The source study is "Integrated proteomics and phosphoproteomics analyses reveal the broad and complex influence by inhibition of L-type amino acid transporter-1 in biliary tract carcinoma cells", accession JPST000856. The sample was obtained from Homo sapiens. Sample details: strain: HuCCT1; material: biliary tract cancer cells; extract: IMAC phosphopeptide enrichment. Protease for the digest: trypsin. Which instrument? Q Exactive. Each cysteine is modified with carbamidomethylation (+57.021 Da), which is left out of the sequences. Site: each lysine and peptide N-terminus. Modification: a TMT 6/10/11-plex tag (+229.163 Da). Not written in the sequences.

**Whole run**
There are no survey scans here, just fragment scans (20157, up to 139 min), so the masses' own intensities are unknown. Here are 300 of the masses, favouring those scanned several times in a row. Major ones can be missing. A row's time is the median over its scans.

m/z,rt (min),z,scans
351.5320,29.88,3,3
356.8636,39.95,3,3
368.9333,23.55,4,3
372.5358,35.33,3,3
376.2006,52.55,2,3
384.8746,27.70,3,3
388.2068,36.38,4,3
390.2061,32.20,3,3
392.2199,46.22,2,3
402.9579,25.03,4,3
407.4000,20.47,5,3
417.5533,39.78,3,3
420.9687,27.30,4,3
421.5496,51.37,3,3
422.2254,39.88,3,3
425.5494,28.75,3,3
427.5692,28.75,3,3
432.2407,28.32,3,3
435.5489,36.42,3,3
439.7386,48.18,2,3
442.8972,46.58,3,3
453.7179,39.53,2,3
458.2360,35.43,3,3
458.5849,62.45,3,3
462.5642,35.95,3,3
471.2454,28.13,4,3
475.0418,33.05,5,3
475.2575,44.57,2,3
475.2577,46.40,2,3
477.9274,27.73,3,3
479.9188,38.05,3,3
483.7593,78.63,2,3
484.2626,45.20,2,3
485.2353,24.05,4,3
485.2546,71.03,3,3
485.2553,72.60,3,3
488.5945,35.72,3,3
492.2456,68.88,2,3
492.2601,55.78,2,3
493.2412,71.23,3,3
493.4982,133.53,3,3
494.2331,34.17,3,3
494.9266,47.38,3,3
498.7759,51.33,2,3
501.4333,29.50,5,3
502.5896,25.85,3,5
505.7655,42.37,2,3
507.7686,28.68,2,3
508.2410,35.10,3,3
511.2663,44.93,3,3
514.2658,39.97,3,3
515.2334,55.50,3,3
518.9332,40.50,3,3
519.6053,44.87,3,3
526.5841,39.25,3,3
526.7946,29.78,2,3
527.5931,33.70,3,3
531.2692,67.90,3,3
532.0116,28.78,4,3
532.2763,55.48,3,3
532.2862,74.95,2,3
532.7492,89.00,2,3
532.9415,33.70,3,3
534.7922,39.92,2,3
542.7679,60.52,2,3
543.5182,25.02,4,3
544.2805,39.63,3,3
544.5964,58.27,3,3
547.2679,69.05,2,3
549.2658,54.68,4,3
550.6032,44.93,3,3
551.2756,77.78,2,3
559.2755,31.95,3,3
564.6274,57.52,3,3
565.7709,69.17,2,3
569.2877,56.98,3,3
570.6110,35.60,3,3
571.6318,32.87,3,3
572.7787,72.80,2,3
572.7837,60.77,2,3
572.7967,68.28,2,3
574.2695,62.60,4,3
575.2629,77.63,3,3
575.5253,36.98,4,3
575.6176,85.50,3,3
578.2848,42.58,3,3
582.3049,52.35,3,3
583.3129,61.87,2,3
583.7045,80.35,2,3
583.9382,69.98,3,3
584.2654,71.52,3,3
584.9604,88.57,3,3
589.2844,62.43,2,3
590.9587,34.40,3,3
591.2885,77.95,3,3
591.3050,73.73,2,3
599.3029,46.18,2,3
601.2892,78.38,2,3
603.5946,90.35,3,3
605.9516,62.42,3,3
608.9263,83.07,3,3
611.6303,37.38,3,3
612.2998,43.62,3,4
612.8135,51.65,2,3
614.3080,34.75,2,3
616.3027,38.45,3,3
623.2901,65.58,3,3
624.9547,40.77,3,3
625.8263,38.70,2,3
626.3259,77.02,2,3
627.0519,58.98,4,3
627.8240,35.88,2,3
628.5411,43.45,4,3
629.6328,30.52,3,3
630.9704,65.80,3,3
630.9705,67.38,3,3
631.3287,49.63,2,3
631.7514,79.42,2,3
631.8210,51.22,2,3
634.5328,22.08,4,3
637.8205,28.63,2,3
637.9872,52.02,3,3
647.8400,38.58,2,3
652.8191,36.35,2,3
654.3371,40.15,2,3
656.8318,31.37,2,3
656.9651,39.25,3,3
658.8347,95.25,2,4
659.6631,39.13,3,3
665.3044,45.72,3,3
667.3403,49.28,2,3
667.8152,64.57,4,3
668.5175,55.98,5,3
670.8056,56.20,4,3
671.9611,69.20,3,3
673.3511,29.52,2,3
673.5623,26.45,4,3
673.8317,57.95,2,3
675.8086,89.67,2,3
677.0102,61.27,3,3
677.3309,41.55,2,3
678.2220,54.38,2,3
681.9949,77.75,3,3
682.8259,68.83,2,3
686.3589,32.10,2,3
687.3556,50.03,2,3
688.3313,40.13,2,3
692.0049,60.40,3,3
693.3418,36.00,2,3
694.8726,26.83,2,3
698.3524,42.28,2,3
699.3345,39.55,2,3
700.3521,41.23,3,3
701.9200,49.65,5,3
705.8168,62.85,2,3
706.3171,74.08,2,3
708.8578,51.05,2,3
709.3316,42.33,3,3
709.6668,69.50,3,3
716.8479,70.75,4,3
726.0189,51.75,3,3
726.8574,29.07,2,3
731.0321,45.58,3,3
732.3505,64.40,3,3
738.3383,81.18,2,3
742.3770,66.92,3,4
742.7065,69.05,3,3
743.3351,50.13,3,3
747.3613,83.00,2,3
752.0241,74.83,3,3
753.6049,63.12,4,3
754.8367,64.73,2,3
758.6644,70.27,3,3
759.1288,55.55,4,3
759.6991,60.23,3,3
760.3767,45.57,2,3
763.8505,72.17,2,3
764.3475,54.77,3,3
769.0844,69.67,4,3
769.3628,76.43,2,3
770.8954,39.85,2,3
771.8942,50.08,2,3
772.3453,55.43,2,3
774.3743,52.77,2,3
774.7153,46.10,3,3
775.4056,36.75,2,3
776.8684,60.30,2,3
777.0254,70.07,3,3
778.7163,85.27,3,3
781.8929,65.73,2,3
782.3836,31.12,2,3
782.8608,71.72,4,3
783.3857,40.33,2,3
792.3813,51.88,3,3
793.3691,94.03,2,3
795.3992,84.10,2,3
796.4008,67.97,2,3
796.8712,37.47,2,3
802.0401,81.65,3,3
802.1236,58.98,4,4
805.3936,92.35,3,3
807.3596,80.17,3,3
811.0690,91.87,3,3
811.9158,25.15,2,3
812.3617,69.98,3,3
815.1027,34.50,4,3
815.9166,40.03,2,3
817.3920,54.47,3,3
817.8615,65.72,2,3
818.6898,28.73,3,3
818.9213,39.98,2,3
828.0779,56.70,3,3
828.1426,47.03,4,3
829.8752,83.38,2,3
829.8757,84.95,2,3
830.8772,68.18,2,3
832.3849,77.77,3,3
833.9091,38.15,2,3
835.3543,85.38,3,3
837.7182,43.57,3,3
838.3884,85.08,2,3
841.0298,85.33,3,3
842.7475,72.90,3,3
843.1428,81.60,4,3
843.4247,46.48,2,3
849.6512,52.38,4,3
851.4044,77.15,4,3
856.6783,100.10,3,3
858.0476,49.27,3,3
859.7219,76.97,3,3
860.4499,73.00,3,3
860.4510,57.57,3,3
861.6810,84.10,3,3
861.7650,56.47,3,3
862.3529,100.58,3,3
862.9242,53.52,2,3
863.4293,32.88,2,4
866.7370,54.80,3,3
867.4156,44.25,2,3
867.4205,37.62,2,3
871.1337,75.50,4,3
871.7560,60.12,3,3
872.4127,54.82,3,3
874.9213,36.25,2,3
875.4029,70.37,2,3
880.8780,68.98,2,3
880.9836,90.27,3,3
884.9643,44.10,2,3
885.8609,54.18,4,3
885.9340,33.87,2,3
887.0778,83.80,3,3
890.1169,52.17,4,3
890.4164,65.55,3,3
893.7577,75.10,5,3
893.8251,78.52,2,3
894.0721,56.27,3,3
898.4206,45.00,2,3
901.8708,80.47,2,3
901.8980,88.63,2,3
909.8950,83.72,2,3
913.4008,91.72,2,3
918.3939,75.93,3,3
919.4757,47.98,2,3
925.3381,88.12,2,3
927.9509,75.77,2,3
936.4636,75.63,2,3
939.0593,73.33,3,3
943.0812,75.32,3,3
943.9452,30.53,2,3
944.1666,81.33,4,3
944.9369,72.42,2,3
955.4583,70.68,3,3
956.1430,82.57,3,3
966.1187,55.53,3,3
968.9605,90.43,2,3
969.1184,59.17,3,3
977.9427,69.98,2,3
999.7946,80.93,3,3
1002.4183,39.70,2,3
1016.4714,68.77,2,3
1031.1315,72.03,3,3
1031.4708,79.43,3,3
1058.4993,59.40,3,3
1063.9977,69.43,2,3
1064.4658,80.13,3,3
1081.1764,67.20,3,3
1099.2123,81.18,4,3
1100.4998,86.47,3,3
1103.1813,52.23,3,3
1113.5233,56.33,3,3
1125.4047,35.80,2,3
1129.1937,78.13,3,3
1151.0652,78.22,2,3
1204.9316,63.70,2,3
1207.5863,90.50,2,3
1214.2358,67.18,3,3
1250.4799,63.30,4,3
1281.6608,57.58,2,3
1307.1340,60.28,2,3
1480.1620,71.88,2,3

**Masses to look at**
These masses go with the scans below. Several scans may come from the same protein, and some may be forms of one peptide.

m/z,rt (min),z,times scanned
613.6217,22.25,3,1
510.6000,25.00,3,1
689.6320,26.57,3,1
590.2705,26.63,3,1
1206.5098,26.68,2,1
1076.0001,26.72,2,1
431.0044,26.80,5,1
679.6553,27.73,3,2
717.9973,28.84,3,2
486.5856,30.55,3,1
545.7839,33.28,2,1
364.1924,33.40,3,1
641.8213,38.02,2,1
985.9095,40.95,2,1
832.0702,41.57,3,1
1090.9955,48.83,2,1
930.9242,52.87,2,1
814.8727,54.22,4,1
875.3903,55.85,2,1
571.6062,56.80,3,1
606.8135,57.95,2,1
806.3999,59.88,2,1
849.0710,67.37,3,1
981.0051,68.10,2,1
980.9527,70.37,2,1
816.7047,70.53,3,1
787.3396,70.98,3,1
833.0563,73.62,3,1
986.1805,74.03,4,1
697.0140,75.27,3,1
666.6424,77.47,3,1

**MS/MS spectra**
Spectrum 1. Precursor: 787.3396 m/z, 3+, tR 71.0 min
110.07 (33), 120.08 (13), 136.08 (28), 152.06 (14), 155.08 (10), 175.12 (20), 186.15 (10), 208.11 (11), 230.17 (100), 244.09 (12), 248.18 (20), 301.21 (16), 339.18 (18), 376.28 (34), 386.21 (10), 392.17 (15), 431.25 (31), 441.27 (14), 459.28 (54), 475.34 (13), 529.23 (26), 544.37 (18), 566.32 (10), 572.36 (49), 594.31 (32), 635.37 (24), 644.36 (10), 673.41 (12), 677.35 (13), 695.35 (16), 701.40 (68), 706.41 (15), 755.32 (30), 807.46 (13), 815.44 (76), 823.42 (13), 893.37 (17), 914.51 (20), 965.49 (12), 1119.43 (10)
Annotation: no assignments
Peptide: not identified

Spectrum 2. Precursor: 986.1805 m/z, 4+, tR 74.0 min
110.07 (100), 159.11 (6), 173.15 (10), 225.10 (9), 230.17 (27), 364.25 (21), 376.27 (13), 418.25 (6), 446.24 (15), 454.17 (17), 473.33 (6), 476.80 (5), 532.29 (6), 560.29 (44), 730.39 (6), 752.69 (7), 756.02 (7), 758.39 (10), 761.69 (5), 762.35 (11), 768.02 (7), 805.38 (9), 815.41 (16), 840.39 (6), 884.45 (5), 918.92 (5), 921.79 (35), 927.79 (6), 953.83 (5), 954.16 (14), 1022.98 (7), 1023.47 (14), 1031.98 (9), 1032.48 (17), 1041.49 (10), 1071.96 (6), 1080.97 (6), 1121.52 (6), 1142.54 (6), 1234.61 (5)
Annotation: no assignments
Peptide: none found

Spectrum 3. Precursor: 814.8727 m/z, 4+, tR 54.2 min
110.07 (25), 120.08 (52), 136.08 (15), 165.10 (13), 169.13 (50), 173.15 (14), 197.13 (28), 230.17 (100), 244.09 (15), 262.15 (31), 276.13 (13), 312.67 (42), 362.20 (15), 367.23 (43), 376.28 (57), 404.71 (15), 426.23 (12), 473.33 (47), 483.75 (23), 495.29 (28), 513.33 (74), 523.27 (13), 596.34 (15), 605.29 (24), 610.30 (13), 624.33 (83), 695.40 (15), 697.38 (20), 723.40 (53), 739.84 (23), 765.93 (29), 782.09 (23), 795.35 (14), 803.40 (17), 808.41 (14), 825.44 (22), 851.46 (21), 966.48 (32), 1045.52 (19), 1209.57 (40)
Annotation: 376.28 y1; 513.33 y2; 795.35 y4; 367.23 b1; 495.29 b2; 624.33 b3; 312.67 b3++; 723.40 b4; 362.20 b4++; 851.46 b5; 426.23 b5++; 966.48 b6; 483.75 b6++; 1209.57 b8; 605.29 b8++; 697.38 y4-H3PO4; 825.44 y5-H3PO4; 1045.52 y7-H3PO4; 523.27 y7-H3PO4++; 610.30 y9-H3PO4++; 739.84 y12-H3PO4++; 596.34 a3; 695.40 a4; 169.13 internal-PV-CO; 197.13 internal-PV; 244.09 internal-QD; 276.13 internal-FQ; 110.07 Imm-H; 120.08 Imm-F; 136.08 Imm-Y; 230.17 tag ion
Peptide: HQEVQDQDPVFQGSDSSGYQS(ph)DHK (almost certain)
From: DNA-directed RNA polymerase I subunit RPA43 (POLR1F, Q3B726)

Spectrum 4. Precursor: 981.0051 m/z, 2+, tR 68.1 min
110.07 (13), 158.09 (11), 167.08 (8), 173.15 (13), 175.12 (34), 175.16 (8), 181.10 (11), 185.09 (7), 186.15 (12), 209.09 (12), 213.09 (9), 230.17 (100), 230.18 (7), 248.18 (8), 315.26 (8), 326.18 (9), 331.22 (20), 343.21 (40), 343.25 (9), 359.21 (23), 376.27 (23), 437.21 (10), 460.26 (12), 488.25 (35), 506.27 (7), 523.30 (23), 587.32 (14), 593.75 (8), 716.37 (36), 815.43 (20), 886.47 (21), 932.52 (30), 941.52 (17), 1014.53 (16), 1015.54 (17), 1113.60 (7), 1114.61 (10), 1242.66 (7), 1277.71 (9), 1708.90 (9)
Annotation: 175.12 y1; 343.21 y3; 359.21 b1; 488.25 b2; 587.32 b3; 716.37 b4; 815.43 b5; 886.47 b6; 1014.53 b7; 1113.60 b8; 158.09 y1-NH3; 326.18 y3-NH3; 523.30 y5-H3PO4; 331.22 a1; 460.26 a2; 230.17 tag ion; 1015.54 b7 M+1
Peptide: EEVEVAQVQVPT(ph)PAR (almost certain)
From: tRNA (guanine(27)-N(2))-dimethyltransferase (TRMT1L, Q7Z2T5)

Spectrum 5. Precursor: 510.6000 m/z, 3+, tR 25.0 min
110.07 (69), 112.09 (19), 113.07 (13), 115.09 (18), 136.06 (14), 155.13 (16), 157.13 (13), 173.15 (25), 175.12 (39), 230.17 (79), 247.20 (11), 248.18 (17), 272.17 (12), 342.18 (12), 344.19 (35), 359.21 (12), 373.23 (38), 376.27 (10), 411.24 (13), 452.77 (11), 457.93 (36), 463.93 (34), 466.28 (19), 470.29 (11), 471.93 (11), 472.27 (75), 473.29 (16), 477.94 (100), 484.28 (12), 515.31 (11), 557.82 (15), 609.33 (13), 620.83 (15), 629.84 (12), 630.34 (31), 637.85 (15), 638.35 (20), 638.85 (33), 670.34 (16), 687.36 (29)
Annotation: 175.12 y1; 359.21 b1; 515.31 b2; 687.36 b4; 344.19 b4++; 373.23 y5-H3PO4++; 670.34 b4-NH3; 477.94 precursor-H3PO4+++; 112.09 Imm-R-NH3; 230.17 tag ion
Peptide: ERGDS(ph)KGSR (less likely); else ERGDSKGS(ph)R (less likely)
From: Bcl-2-associated transcription factor 1 (BCLAF1, Q9NYF8), if the peptide is right

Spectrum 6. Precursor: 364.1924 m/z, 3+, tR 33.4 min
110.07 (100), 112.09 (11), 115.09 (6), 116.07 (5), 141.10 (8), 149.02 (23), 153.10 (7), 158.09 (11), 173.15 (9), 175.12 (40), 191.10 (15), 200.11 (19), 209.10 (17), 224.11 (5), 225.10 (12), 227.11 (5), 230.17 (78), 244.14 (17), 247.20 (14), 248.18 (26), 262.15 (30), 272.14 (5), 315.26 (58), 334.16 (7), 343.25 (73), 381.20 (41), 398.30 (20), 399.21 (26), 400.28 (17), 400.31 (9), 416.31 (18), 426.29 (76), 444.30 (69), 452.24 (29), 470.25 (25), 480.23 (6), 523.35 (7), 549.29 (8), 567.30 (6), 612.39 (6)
Annotation: 175.12 y1; 262.15 y2; 399.21 y3; 200.11 y3++; 470.25 y4; 567.30 y5; 343.25 b1; 158.09 y1-NH3; 244.14 y2-H2O; 381.20 y3-H2O; 191.10 y3-H2O++; 452.24 y4-H2O; 227.11 y4-NH3++; 549.29 y5-H2O; 426.29 b2-H3PO4; 523.35 b3-H3PO4; 315.26 a1; 209.10 internal-AH; 225.10 internal-HS; 110.07 Imm-H; 112.09 Imm-R-NH3; 230.17 tag ion
Peptide: LT(ph)PAHSR (more likely than not); else LTPAHS(ph)R (less likely)
From: Formin-like protein 1 (FMNL1, O95466)

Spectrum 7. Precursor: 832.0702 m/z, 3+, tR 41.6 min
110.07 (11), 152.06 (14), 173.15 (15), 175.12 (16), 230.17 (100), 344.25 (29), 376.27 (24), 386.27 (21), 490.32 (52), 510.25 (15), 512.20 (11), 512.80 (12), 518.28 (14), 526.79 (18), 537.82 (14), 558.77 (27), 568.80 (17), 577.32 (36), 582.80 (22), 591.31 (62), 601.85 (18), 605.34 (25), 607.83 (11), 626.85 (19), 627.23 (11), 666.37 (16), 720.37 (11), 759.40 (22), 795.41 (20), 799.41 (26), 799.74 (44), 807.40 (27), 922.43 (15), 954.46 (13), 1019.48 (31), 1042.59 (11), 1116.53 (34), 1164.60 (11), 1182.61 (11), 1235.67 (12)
Annotation: 376.27 y1; 490.32 y2; 605.34 y3; 720.37 y4; 807.40 y5; 922.43 y6; 1019.48 y7; 510.25 y7++; 1116.53 y8; 558.77 y8++; 386.27 b1; 526.79 b7-H3PO4++; 591.31 b8-H3PO4++; 795.41 b12-H3PO4++; 799.41 precursor-H3PO4+++; 512.20 internal-PPDSD; 627.23 internal-PPDSDD; 230.17 tag ion; 799.74 precursor-H3PO4+++ M+1
Peptide: RPSRS(ph)QEEVPPDSDDNK (about even); else RPS(ph)RSQEEVPPDSDDNK (about even)
From: Inverted formin-2 (INF2, Q27J81)

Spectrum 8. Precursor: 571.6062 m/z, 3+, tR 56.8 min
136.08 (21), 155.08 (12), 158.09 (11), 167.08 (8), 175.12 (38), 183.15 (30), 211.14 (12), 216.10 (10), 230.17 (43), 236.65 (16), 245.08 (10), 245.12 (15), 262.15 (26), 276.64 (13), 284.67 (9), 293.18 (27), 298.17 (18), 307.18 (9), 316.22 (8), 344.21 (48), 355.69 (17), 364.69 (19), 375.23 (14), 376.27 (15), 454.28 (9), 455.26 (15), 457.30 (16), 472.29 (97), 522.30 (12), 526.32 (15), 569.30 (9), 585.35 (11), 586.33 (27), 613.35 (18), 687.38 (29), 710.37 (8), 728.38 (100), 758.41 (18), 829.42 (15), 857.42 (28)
Annotation: 175.12 y1; 262.15 y2; 375.23 y3; 472.29 y4; 236.65 y4++; 586.33 y5; 687.38 y6; 758.41 y7; 344.21 b1; 457.30 b2; 158.09 y1-NH3; 245.12 y2-NH3; 454.28 y4-H2O; 455.26 y4-NH3; 569.30 y5-NH3; 526.32 b3-H3PO4; 613.35 b4-H3PO4; 728.38 b5-H3PO4; 857.42 b6-H3PO4; 316.22 a1; 183.15 internal-PI-CO; 211.14 internal-PI; 216.10 internal-TN; 245.08 internal-DE; 298.17 internal-PIS; 230.17 tag ion
Peptide: NLS(ph)SDEATNPISR (more likely than not); else NLSS(ph)DEATNPISR (less likely)
From: FMR1-interacting protein NUFIP2 (NUFIP2, Q7Z417)

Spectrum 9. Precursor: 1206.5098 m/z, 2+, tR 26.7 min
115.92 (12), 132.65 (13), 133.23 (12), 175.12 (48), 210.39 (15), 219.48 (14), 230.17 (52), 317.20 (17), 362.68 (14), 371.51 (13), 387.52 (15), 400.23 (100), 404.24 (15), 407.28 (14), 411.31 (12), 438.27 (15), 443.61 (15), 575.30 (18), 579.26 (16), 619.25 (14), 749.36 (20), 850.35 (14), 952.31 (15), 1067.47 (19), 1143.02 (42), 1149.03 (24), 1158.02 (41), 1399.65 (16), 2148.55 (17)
Annotation: 175.12 y1; 400.23 y4; 317.20 b1; 404.24 b2; 575.30 b4; 749.36 b6; 1067.47 b10; 230.17 tag ion
Peptide: SSGNSSSSGSGSGSTSAGSSS(ph)PGAR (about even); else SSGNSSSSGSGS(ph)GSTSAGSSSPGAR (less likely); else SSGNSSSSGSGSGSTSAGS(ph)SSPGAR (less likely); else SSGNSSSSGSGSGSTS(ph)AGSSSPGAR (less likely)
From: Aspartyl/asparaginyl beta-hydroxylase (ASPH, Q12797), if the peptide is right

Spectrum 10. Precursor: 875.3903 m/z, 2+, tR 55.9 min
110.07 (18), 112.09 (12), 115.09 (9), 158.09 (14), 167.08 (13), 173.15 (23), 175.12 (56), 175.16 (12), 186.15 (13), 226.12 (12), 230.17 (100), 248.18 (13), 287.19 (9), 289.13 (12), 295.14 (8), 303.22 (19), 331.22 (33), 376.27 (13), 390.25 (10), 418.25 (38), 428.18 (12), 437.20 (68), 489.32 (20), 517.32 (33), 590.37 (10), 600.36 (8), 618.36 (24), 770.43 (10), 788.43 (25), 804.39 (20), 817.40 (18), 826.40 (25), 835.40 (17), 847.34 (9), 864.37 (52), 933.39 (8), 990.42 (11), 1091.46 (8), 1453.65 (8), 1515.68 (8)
Annotation: 175.12 y1; 437.20 y3; 864.37 y7; 331.22 b1; 418.25 b2; 517.32 b3; 618.36 b4; 158.09 y1-NH3; 289.13 y2-NH3; 847.34 y7-NH3; 933.39 y8-H3PO4; 600.36 b4-H2O; 788.43 b6-H3PO4; 303.22 a1; 390.25 a2; 489.32 a3; 590.37 a4; 826.40 precursor-H3PO4++; 226.12 internal-PQ; 428.18 internal-PQSD; 112.09 Imm-R-NH3; 230.17 tag ion
Peptide: TSVTTS(ph)PQSDMMR (highly likely)
From: Germinal-center associated nuclear protein (MCM3AP, O60318)

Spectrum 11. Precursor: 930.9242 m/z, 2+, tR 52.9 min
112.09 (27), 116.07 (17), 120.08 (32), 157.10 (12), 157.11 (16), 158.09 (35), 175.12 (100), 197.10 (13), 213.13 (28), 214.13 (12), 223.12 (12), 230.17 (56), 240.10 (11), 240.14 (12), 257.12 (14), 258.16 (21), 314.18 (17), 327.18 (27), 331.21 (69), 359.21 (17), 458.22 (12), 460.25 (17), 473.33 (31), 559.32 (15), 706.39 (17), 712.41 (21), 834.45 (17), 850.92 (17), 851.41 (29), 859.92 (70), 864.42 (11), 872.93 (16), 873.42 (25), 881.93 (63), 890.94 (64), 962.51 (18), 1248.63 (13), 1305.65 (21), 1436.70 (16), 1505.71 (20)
Annotation: no assignments
Peptide: no reliable match

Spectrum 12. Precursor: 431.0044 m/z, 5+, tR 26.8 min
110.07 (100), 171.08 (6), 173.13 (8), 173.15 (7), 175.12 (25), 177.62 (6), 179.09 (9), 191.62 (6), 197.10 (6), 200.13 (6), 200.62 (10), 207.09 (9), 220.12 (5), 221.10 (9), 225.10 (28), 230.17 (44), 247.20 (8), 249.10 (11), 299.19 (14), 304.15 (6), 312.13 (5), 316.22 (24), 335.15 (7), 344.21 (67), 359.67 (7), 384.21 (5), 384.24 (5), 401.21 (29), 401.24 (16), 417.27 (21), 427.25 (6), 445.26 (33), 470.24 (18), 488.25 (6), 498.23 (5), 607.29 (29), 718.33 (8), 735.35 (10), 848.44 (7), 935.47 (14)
Annotation: 175.12 y1; 401.21 y3; 344.21 b1; 445.26 b2; 470.24 y4-H3PO4; 607.29 y5-H3PO4; 304.15 y5-H3PO4++; 735.35 y6-H3PO4; 848.44 y7-H3PO4; 935.47 y8-H3PO4; 427.25 b2-H2O; 316.22 a1; 417.27 a2; 197.10 internal-HS-CO; 207.09 internal-HS-H2O; 225.10 internal-HS; 312.13 internal-SHS; 110.07 Imm-H; 230.17 tag ion
Peptide: NTPSQHSHSIQHS(ph)PER (almost certain)
From: Bcl-2-associated transcription factor 1 (BCLAF1, Q9NYF8)

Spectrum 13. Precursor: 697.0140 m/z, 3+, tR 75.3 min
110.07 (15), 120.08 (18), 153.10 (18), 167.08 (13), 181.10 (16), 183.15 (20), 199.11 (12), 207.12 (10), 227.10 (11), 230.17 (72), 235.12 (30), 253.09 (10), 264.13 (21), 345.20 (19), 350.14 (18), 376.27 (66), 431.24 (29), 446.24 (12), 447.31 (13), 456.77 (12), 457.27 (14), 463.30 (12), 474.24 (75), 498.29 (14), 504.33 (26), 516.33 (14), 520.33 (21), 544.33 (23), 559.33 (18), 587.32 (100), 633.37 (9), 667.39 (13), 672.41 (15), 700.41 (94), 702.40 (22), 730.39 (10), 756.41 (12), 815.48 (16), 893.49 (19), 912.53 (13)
Annotation: 376.27 y1; 504.33 y2; 633.37 y3; 345.20 b1; 474.24 b2; 587.32 b3; 700.41 b4; 702.40 y4-H3PO4; 815.48 y5-H3PO4; 912.53 y6-H3PO4; 456.77 y6-H3PO4++; 446.24 a2; 559.33 a3; 672.41 a4; 181.10 internal-PT-H2O; 199.11 internal-PT; 230.17 tag ion; 457.27 y6-H3PO4++ M+1
Peptide: DEILPTT(ph)PIS(ph)EQK (more likely than not); else DEILPT(ph)TPIS(ph)EQK (less likely)
From: Small ribosomal subunit protein uS3 (RPS3, P23396)

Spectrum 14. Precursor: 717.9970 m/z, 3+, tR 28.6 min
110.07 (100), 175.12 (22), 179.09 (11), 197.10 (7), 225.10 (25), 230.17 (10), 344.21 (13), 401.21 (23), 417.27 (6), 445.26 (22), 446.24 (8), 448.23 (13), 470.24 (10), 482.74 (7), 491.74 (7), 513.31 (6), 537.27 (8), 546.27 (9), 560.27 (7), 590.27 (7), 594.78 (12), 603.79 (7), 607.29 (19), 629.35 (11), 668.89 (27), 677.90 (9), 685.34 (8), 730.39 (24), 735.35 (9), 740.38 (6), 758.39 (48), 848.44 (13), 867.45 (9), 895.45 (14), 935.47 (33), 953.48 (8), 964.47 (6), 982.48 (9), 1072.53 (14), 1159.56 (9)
Annotation: 175.12 y1; 401.21 y3; 344.21 b1; 445.26 b2; 629.35 b4; 470.24 y4-H3PO4; 607.29 y5-H3PO4; 735.35 y6-H3PO4; 848.44 y7-H3PO4; 935.47 y8-H3PO4; 1072.53 y9-H3PO4; 1159.56 y10-H3PO4; 740.38 b5-NH3; 964.47 b7-NH3; 482.74 b7-NH3++; 594.78 b9-NH3++; 417.27 a2; 197.10 internal-HS-CO; 225.10 internal-HS; 110.07 Imm-H; 230.17 tag ion
Peptide: NTPSQHSHSIQHS(ph)PER with an M+1 precursor (more likely than not)
From: Bcl-2-associated transcription factor 1 (BCLAF1, Q9NYF8), if the peptide is right

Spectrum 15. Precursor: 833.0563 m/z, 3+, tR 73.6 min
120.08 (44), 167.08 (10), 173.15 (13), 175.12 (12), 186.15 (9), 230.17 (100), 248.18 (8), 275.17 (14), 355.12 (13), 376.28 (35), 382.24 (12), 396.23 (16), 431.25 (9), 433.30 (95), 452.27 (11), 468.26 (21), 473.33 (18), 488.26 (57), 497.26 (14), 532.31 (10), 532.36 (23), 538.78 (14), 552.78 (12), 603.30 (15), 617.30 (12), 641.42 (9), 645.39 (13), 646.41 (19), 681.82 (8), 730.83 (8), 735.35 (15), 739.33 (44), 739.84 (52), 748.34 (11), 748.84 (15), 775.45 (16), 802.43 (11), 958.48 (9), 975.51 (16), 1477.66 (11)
Annotation: 376.28 y1; 433.30 y2; 532.36 y3; 646.41 y4; 775.45 y5; 275.17 b2++; 396.23 b4++; 532.31 b2-NH3; 645.39 b3-NH3; 975.51 b6-H3PO4; 488.26 b6-H3PO4++; 552.78 b7-H3PO4++; 617.30 b8-H3PO4++; 681.82 b9-H3PO4++; 1477.66 b10-H3PO4; 739.33 b10-H3PO4++; 120.08 Imm-F; 230.17 tag ion; 739.84 b10-H3PO4++ M+1
Peptide: YRIES(ph)DEEEDFENVGK (almost certain)
From: Remodeling and spacing factor 1 (RSF1, Q96T23)

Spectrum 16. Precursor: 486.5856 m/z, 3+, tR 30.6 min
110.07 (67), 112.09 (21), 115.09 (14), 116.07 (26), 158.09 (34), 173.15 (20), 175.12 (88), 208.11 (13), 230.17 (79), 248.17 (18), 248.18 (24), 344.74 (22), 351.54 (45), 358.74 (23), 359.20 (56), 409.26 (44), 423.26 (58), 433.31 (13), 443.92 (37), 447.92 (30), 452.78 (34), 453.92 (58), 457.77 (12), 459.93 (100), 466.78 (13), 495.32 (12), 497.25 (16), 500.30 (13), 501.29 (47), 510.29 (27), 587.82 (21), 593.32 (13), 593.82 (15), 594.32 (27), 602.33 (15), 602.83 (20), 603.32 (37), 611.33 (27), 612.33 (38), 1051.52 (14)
Annotation: 175.12 y1; 359.20 y3; 358.74 b2++; 423.26 b3++; 466.78 b4++; 158.09 y1-NH3; 457.77 b4-H2O++; 501.29 b5-H3PO4++; 453.92 precursor-H3PO4+++; 112.09 Imm-R-NH3; 230.17 tag ion
Peptide: KEESS(ph)PSR (highly likely); else KEES(ph)SPSR (less likely)
From: Adenylyl cyclase-associated protein 2 (CAP2, P40123)

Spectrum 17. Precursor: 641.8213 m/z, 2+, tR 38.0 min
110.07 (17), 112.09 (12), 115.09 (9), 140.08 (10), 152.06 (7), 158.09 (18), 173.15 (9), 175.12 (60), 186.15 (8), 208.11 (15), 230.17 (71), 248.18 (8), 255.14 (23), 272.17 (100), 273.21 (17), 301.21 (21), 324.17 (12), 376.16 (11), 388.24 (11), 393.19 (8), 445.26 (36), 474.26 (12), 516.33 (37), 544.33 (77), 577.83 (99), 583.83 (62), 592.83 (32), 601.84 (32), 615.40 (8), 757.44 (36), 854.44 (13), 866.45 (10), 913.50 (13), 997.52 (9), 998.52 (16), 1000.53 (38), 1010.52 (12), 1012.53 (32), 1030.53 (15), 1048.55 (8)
Annotation: 175.12 y1; 272.17 y2; 301.21 b1; 388.24 b2; 445.26 b3; 544.33 b4; 757.44 b6; 158.09 y1-NH3; 255.14 y2-NH3; 913.50 b8-H3PO4; 273.21 a1; 516.33 a4; 592.83 precursor-H3PO4++; 112.09 Imm-R-NH3; 230.17 tag ion
Peptide: ASGVVNSS(ph)PR (highly likely)
From: Macoilin (MACO1, Q8N5G2)

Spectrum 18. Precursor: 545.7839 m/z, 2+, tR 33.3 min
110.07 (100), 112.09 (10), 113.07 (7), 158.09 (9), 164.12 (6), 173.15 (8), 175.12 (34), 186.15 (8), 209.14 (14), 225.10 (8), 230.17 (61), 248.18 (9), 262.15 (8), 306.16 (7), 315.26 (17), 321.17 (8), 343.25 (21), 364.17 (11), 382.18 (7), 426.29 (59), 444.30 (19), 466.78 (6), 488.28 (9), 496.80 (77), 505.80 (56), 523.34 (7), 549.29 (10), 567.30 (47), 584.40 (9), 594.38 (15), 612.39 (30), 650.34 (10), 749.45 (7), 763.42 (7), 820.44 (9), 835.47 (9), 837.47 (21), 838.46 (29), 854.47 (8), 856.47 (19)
Annotation: 175.12 y1; 262.15 y2; 567.30 y5; 343.25 b1; 158.09 y1-NH3; 382.18 y3-NH3; 549.29 y5-H2O; 650.34 y6-H3PO4; 426.29 b2-H3PO4; 523.34 b3-H3PO4; 594.38 b4-H3PO4; 315.26 a1; 496.80 precursor-H3PO4++; 225.10 internal-HS; 306.16 internal-PAH; 110.07 Imm-H; 112.09 Imm-R-NH3; 230.17 tag ion
Peptide: LT(ph)PAHSR (almost certain)
From: Formin-like protein 1 (FMNL1, O95466)

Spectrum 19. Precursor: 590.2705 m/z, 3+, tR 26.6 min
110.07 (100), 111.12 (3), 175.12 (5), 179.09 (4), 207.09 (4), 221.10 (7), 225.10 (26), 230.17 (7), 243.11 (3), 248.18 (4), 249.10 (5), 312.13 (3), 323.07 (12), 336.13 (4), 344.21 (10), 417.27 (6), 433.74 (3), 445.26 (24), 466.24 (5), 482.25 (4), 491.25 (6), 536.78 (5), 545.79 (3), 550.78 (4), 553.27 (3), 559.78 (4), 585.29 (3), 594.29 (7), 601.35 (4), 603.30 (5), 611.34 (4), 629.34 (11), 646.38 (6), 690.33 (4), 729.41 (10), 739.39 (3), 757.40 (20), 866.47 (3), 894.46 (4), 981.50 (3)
Annotation: 323.07 y2; 344.21 b1; 445.26 b2; 629.34 b4; 757.40 b5; 894.46 b6; 981.50 b7; 491.25 b7++; 559.78 b8++; 603.30 b9++; 225.10 y2-H3PO4; 466.24 y4-H3PO4; 553.27 y5-H3PO4; 690.33 y6-H3PO4; 611.34 b4-H2O; 739.39 b5-H2O; 482.25 b7-H2O++; 550.78 b8-H2O++; 594.29 b9-H2O++; 417.27 a2; 601.35 a4; 729.41 a5; 866.47 a6; 312.13 internal-SHS; 110.07 Imm-H; 230.17 tag ion
Peptide: NTPSQHSHSIQHS(ph) (highly likely); else NTPSQHSHS(ph)IQHS (less likely)
From: Bcl-2-associated transcription factor 1 (BCLAF1, Q9NYF8)

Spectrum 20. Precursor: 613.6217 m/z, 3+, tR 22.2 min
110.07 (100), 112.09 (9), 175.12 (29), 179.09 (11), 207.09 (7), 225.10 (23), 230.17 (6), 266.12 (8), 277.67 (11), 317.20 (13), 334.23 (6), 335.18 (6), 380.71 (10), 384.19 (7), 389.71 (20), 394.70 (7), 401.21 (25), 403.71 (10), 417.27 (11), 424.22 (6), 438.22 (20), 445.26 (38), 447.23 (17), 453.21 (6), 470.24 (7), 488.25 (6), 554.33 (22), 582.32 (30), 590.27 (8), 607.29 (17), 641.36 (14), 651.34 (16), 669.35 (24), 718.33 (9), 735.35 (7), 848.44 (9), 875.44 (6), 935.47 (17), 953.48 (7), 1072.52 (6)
Annotation: 175.12 y1; 401.21 y3; 317.20 b1; 445.26 b2; 582.32 b3; 669.35 b4; 335.18 b4++; 403.71 b5++; 447.23 b6++; 384.19 y3-NH3; 470.24 y4-H3PO4; 607.29 y5-H3PO4; 735.35 y6-H3PO4; 848.44 y7-H3PO4; 935.47 y8-H3PO4; 1072.52 y9-H3PO4; 651.34 b4-H2O; 394.70 b5-H2O++; 875.44 b6-H2O; 438.22 b6-H2O++; 417.27 a2; 554.33 a3; 641.36 a4; 207.09 internal-HS-H2O; 225.10 internal-HS; 266.12 internal-QH; 110.07 Imm-H; 112.09 Imm-R-NH3; 230.17 tag ion
Peptide: SQHSHSIQHS(ph)PER (almost certain)
From: Bcl-2-associated transcription factor 1 (BCLAF1, Q9NYF8)

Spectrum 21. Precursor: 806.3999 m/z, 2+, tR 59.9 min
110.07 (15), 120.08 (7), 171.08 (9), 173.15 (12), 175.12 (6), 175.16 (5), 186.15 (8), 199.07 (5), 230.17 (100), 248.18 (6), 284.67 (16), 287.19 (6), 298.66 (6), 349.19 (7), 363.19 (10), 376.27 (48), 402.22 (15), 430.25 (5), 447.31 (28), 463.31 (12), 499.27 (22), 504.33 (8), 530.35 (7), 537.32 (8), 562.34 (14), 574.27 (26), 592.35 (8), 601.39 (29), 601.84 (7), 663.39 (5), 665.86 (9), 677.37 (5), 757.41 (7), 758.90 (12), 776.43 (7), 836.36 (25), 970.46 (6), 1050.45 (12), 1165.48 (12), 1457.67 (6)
Annotation: 376.27 y1; 447.31 y2; 562.34 y3; 677.37 y4; 776.43 y5; 287.19 b1; 402.22 b2; 574.27 b4; 836.36 b6; 1050.45 b8; 1165.48 b9; 120.08 Imm-F; 230.17 tag ion
Peptide: GDGDFDVDDAK (almost certain)
From: Aspartyl/asparaginyl beta-hydroxylase (ASPH, Q12797)

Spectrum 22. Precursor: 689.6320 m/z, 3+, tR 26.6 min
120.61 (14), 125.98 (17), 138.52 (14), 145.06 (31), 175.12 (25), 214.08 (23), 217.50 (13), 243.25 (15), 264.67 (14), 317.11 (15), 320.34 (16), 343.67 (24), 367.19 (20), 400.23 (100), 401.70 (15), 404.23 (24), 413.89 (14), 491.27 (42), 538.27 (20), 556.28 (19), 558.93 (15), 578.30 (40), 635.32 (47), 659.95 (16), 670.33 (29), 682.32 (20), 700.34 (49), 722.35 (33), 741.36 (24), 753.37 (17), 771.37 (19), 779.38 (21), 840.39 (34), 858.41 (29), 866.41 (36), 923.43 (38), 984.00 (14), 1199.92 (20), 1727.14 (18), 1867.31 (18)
Annotation: 175.12 y1; 400.23 y4; 404.23 b2; 491.27 b3; 578.30 b4; 635.32 b5; 722.35 b6; 779.38 b7; 866.41 b8; 923.43 b9; 556.28 y6-H3PO4; 700.34 y8-H3PO4; 771.37 y9-H3PO4; 858.41 y10-H3PO4; 145.06 internal-SG
Peptide: SSSSGSGSGSTSAGSSS(ph)PGAR (highly likely); else SSSSGSGSGSTSAGSS(ph)SPGAR (less likely)
From: Aspartyl/asparaginyl beta-hydroxylase (ASPH, Q12797)

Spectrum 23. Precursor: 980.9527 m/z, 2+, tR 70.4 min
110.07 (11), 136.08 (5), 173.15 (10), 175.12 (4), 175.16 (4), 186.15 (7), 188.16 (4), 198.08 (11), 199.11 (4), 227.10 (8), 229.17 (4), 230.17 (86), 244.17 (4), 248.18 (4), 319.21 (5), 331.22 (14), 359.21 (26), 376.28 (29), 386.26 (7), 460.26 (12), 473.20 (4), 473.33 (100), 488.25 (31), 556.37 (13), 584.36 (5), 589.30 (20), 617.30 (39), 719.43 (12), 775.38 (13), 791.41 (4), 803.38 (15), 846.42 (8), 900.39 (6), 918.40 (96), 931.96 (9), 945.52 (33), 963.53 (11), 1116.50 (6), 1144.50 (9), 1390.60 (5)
Annotation: 376.28 y1; 473.33 y2; 359.21 b1; 488.25 b2; 617.30 b3; 803.38 b4; 918.40 b5; 1144.50 b7; 556.37 y3-H3PO4; 719.43 y4-H3PO4; 945.52 y6-H3PO4; 900.39 b5-H2O; 1390.60 b9-H3PO4; 331.22 a1; 460.26 a2; 589.30 a3; 775.38 a4; 1116.50 a7; 931.96 precursor-H3PO4++; 199.11 internal-PE-CO; 227.10 internal-PE; 136.08 Imm-Y; 230.17 tag ion
Peptide: EEEWDPEYT(ph)PK (almost certain)
From: Bcl-2-associated transcription factor 1 (BCLAF1, Q9NYF8) (or a close relative)

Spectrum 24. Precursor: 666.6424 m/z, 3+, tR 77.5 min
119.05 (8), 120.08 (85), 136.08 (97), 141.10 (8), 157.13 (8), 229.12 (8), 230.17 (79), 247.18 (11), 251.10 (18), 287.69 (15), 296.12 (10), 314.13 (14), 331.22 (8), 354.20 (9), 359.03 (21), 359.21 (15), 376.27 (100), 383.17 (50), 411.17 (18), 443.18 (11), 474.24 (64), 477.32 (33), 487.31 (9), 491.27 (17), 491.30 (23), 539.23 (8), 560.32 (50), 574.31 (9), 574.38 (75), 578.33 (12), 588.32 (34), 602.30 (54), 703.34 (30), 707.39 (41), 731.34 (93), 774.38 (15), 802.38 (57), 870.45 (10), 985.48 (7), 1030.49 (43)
Annotation: 376.27 y1; 491.30 y2; 359.21 b1; 474.24 b2; 602.30 b3; 731.34 b4; 802.38 b5; 1030.49 b7; 560.32 y3-H3PO4; 707.39 y4-H3PO4; 354.20 y4-H3PO4++; 870.45 y5-H3PO4; 985.48 y6-H3PO4; 331.22 a1; 574.31 a3; 703.34 a4; 774.38 a5; 229.12 internal-LD; 120.08 Imm-F; 136.08 Imm-Y; 230.17 tag ion
Peptide: EDQEALDYFS(ph)DK (almost certain)
From: Bcl-2-associated transcription factor 1 (BCLAF1, Q9NYF8)

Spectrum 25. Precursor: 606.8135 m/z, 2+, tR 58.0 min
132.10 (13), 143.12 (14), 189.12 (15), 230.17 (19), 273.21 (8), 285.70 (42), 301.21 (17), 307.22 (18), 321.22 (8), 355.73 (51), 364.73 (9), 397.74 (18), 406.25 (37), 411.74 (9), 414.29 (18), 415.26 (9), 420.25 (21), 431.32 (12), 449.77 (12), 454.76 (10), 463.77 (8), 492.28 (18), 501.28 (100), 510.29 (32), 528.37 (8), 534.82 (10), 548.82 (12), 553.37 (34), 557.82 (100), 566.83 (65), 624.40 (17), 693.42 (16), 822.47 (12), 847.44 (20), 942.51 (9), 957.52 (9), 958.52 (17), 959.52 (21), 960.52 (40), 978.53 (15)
Annotation: 132.10 y1; 189.12 y2; 301.21 b1; 414.29 b2; 321.22 b4++; 553.37 b3-NH3; 624.40 b4-NH3; 355.73 b5-H3PO4++; 420.25 b6-H3PO4++; 463.77 b7-H3PO4++; 492.28 b8-H3PO4++; 273.21 a1; 557.82 precursor-H3PO4++; 230.17 tag ion
Peptide: ALRAS(ph)ESGI (highly likely); else ALRASES(ph)GI (less likely)
From: Adhesion G protein-coupled receptor E5 (ADGRE5, P48960)

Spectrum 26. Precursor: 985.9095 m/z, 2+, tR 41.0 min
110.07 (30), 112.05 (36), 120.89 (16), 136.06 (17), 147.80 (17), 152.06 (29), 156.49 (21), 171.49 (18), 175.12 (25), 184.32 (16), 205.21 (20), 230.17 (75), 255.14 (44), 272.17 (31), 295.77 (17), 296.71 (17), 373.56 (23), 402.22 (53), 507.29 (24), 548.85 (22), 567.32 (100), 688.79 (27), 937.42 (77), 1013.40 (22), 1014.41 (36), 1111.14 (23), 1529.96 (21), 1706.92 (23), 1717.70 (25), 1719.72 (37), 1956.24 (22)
Annotation: 175.12 y1; 272.17 y2; 567.32 y5; 402.22 b2; 1013.40 b6; 255.14 y2-NH3; 110.07 Imm-H; 230.17 tag ion
Peptide: GDQCCYSHS(ph)PPTPR (more likely than not); else GDQCCYS(ph)HSPPTPR (less likely)
From: tRNA (guanine(26)-N(2))-dimethyltransferase (TRMT1, Q9NXH9)

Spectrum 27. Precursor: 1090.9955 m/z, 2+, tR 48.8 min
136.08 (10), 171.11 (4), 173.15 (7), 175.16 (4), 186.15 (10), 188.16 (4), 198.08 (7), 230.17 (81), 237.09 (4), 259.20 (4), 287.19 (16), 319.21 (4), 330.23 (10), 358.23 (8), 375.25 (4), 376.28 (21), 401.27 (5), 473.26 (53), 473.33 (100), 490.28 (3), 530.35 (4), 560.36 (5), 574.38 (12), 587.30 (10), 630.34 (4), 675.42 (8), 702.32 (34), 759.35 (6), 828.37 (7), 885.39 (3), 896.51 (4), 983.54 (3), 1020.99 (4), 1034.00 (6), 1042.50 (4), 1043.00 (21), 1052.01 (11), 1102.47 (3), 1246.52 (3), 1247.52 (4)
Annotation: 376.28 y1; 473.33 y2; 574.38 y3; 675.42 y4; 287.19 b1; 358.23 b2; 473.26 b3; 587.30 b4; 702.32 b5; 759.35 b6; 828.37 b7-H3PO4; 885.39 b8-H3PO4; 259.20 a1; 330.23 a2; 136.08 Imm-Y; 230.17 tag ion
Peptide: GADNDGS(ph)GSESGYTTPK (about even); else GADNDGSGS(ph)ESGYTTPK (less likely); else GADNDGSGSES(ph)GYTTPK (less likely); else GADNDGSGSESGY(ph)TTPK (less likely)
From: FMR1-interacting protein NUFIP2 (NUFIP2, Q7Z417)

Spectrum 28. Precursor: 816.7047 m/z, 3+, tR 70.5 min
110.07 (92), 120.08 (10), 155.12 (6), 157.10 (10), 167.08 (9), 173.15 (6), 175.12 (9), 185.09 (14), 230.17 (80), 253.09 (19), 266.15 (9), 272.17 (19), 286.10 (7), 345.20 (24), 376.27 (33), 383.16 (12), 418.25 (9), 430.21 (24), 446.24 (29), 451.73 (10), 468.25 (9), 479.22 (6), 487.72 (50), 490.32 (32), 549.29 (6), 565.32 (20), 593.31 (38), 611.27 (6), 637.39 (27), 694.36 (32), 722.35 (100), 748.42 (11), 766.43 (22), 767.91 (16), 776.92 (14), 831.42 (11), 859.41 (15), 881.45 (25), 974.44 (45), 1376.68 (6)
Annotation: 376.27 y1; 490.32 y2; 637.39 y3; 766.43 y4; 881.45 y5; 345.20 b1; 446.24 b2; 593.31 b3; 722.35 b4; 859.41 b5; 430.21 b5++; 974.44 b6; 487.72 b6++; 748.42 y4-H2O; 1376.68 y10-H3PO4; 418.25 a2; 565.32 a3; 694.36 a4; 831.42 a5; 157.10 internal-PS-CO; 167.08 internal-PS-H2O; 185.09 internal-PS; 253.09 internal-HD; 110.07 Imm-H; 120.08 Imm-F; 230.17 tag ion
Peptide: DTFEHDPSES(ph)IDEFNK (about even); else DTFEHDPS(ph)ESIDEFNK (about even)
From: Bcl-2-associated transcription factor 1 (BCLAF1, Q9NYF8)

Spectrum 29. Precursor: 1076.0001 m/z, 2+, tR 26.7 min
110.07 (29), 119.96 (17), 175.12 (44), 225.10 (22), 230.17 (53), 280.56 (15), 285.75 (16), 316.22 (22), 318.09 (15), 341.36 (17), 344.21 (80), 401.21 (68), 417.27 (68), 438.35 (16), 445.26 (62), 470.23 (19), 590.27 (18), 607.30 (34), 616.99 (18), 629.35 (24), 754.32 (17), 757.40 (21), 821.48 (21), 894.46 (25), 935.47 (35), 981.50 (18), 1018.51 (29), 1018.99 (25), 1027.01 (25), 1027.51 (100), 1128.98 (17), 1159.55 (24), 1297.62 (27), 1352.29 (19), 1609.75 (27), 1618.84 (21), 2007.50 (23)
The same neutral mass as scan 12, in a different charge state and at about the same time. The peaks in common include scan 12's b1, b2, y1 and y3.
Annotation: 175.12 y1; 401.21 y3; 344.21 b1; 445.26 b2; 629.35 b4; 757.40 b5; 894.46 b6; 981.50 b7; 470.23 y4-H3PO4; 607.30 y5-H3PO4; 935.47 y8-H3PO4; 1159.55 y10-H3PO4; 316.22 a1; 417.27 a2; 1027.01 precursor-H3PO4++; 225.10 internal-HS; 110.07 Imm-H; 230.17 tag ion
Peptide: NTPSQHSHSIQHS(ph)PER (almost certain)
From: Bcl-2-associated transcription factor 1 (BCLAF1, Q9NYF8)

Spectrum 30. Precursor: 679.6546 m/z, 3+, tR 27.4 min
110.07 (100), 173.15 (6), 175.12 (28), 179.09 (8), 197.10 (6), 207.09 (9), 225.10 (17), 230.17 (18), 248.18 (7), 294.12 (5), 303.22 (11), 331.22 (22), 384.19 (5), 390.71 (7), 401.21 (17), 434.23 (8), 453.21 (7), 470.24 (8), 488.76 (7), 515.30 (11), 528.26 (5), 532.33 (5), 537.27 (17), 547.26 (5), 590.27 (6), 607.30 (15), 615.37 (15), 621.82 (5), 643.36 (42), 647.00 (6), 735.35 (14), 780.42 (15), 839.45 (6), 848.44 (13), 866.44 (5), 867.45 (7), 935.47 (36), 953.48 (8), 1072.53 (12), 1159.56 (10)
Against scan 12, the neutral mass is about 114.04 Da lighter. The peaks in common include scan 12's y1 and y3. Shifted by that mass: scan 12's b2 to 331.22 (b1 here).
Annotation: 175.12 y1; 401.21 y3; 331.22 b1; 515.30 b3; 643.36 b4; 780.42 b5; 390.71 b5++; 867.45 b6; 434.23 b6++; 384.19 y3-NH3; 470.24 y4-H3PO4; 607.30 y5-H3PO4; 735.35 y6-H3PO4; 848.44 y7-H3PO4; 935.47 y8-H3PO4; 1072.53 y9-H3PO4; 1159.56 y10-H3PO4; 537.27 b8-H2O++; 303.22 a1; 615.37 a4; 839.45 a6; 647.00 precursor-H3PO4+++; 197.10 internal-HS-CO; 207.09 internal-HS-H2O; 225.10 internal-HS; 110.07 Imm-H; 230.17 tag ion
Peptide: TPSQHSHSIQHS(ph)PER (almost certain)
From: Bcl-2-associated transcription factor 1 (BCLAF1, Q9NYF8)

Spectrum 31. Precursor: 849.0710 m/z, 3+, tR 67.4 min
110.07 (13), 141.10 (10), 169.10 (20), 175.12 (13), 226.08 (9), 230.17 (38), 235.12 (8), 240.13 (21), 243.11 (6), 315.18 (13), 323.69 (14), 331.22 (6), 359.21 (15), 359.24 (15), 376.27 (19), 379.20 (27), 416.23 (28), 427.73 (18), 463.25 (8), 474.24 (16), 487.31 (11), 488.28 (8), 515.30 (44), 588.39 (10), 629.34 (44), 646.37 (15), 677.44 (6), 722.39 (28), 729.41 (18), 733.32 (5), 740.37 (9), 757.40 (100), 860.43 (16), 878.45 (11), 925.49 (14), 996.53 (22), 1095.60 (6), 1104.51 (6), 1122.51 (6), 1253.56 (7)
Annotation: 175.12 y1; 359.24 y3; 488.28 y4; 722.39 y6; 359.21 b1; 416.23 b2; 515.30 b3; 629.34 b4; 757.40 b5; 925.49 b7; 996.53 b8; 1095.60 b9; 878.45 y8-H3PO4; 1122.51 y10-H3PO4; 1253.56 y11-H3PO4; 740.37 b5-NH3; 331.22 a1; 487.31 a3; 729.41 a5; 141.10 internal-PA-CO; 169.10 internal-PA; 235.12 internal-PH; 240.13 internal-PAA; 243.11 internal-NQ; 110.07 Imm-H; 230.17 tag ion
Peptide: EGVNQPAAVVMEDSS(ph)PHEALR (more likely than not); else EGVNQPAAVVMEDS(ph)SPHEALR (less likely)
From: Leucine zipper protein 1 (LUZP1, Q86V48)

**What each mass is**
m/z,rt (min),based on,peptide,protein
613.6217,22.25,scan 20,SQHSHSIQHS(ph)PER,BCLAF1
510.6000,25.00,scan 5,ERGDS(ph)KGSR (only a guess),"BCLAF1, if the peptide is right"
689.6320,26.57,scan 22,SSSSGSGSGSTSAGSSS(ph)PGAR (site uncertain),ASPH
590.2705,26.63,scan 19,NTPSQHSHSIQHS(ph) (site uncertain),BCLAF1
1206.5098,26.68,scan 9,SSGNSSSSGSGSGSTSAGSSS(ph)PGAR (only a guess),"ASPH, if the peptide is right"
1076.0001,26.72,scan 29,NTPSQHSHSIQHS(ph)PER,BCLAF1
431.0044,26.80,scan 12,NTPSQHSHSIQHS(ph)PER,BCLAF1
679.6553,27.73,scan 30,TPSQHSHSIQHS(ph)PER,BCLAF1
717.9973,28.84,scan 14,NTPSQHSHSIQHS(ph)PER with an M+1 precursor (uncertain),"BCLAF1, if the peptide is right"
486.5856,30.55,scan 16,KEESS(ph)PSR (site uncertain),CAP2
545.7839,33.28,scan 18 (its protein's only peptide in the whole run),LT(ph)PAHSR,FMNL1 (rests on one peptide)
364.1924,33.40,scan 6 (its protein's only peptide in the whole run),LT(ph)PAHSR (site uncertain),FMNL1 (rests on one peptide)
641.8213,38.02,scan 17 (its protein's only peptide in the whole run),ASGVVNSS(ph)PR,MACO1 (rests on one peptide)
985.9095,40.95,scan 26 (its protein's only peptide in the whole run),GDQCCYSHS(ph)PPTPR (site uncertain),TRMT1 (rests on one peptide)
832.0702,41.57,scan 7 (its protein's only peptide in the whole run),RPSRS(ph)QEEVPPDSDDNK (site uncertain),INF2 (rests on one peptide)
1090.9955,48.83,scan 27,GADNDGS(ph)GSESGYTTPK (site uncertain),NUFIP2
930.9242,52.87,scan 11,unknown,-
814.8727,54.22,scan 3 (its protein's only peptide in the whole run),HQEVQDQDPVFQGSDSSGYQS(ph)DHK,POLR1F (rests on one peptide)
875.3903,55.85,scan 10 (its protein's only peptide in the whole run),TSVTTS(ph)PQSDMMR,MCM3AP (rests on one peptide)
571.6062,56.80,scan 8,NLS(ph)SDEATNPISR (site uncertain),NUFIP2
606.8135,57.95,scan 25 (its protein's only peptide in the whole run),ALRAS(ph)ESGI (site uncertain),ADGRE5 (rests on one peptide)
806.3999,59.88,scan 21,GDGDFDVDDAK,ASPH
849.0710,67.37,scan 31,EGVNQPAAVVMEDSS(ph)PHEALR (site uncertain),LUZP1
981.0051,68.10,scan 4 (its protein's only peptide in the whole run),EEVEVAQVQVPT(ph)PAR,TRMT1L (rests on one peptide)
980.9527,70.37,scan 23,EEEWDPEYT(ph)PK,BCLAF1 (or a close relative)
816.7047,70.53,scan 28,DTFEHDPSES(ph)IDEFNK (site uncertain),BCLAF1
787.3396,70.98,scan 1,unknown,-
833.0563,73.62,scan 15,YRIES(ph)DEEEDFENVGK,RSF1
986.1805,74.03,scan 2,unknown,-
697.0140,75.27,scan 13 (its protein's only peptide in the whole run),DEILPTT(ph)PIS(ph)EQK (site uncertain),RPS3 (rests on one peptide)
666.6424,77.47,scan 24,EDQEALDYFS(ph)DK,BCLAF1

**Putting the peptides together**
- Scans 8 and 27: 2 peptides of FMR1-interacting protein NUFIP2 (NUFIP2, Q7Z417). These scans cover residues 110-122 and 206-222 of its 695 residues.
- Scans 12, 19, 20, 23, 24, 28, 29 and 30: 7 peptides of Bcl-2-associated transcription factor 1 (BCLAF1, Q9NYF8). These scans cover residues 189-204, 256-271, 376-387 and 832-842 of its 920 residues. 1 of the peptides could also come from a close relative. Scans 5 and 14 may belong here too.
- Scans 21 and 22: 2 peptides of Aspartyl/asparaginyl beta-hydroxylase (ASPH, Q12797). These scans cover residues 13-33 and 94-104 of its 758 residues. Scan 9 may belong here too.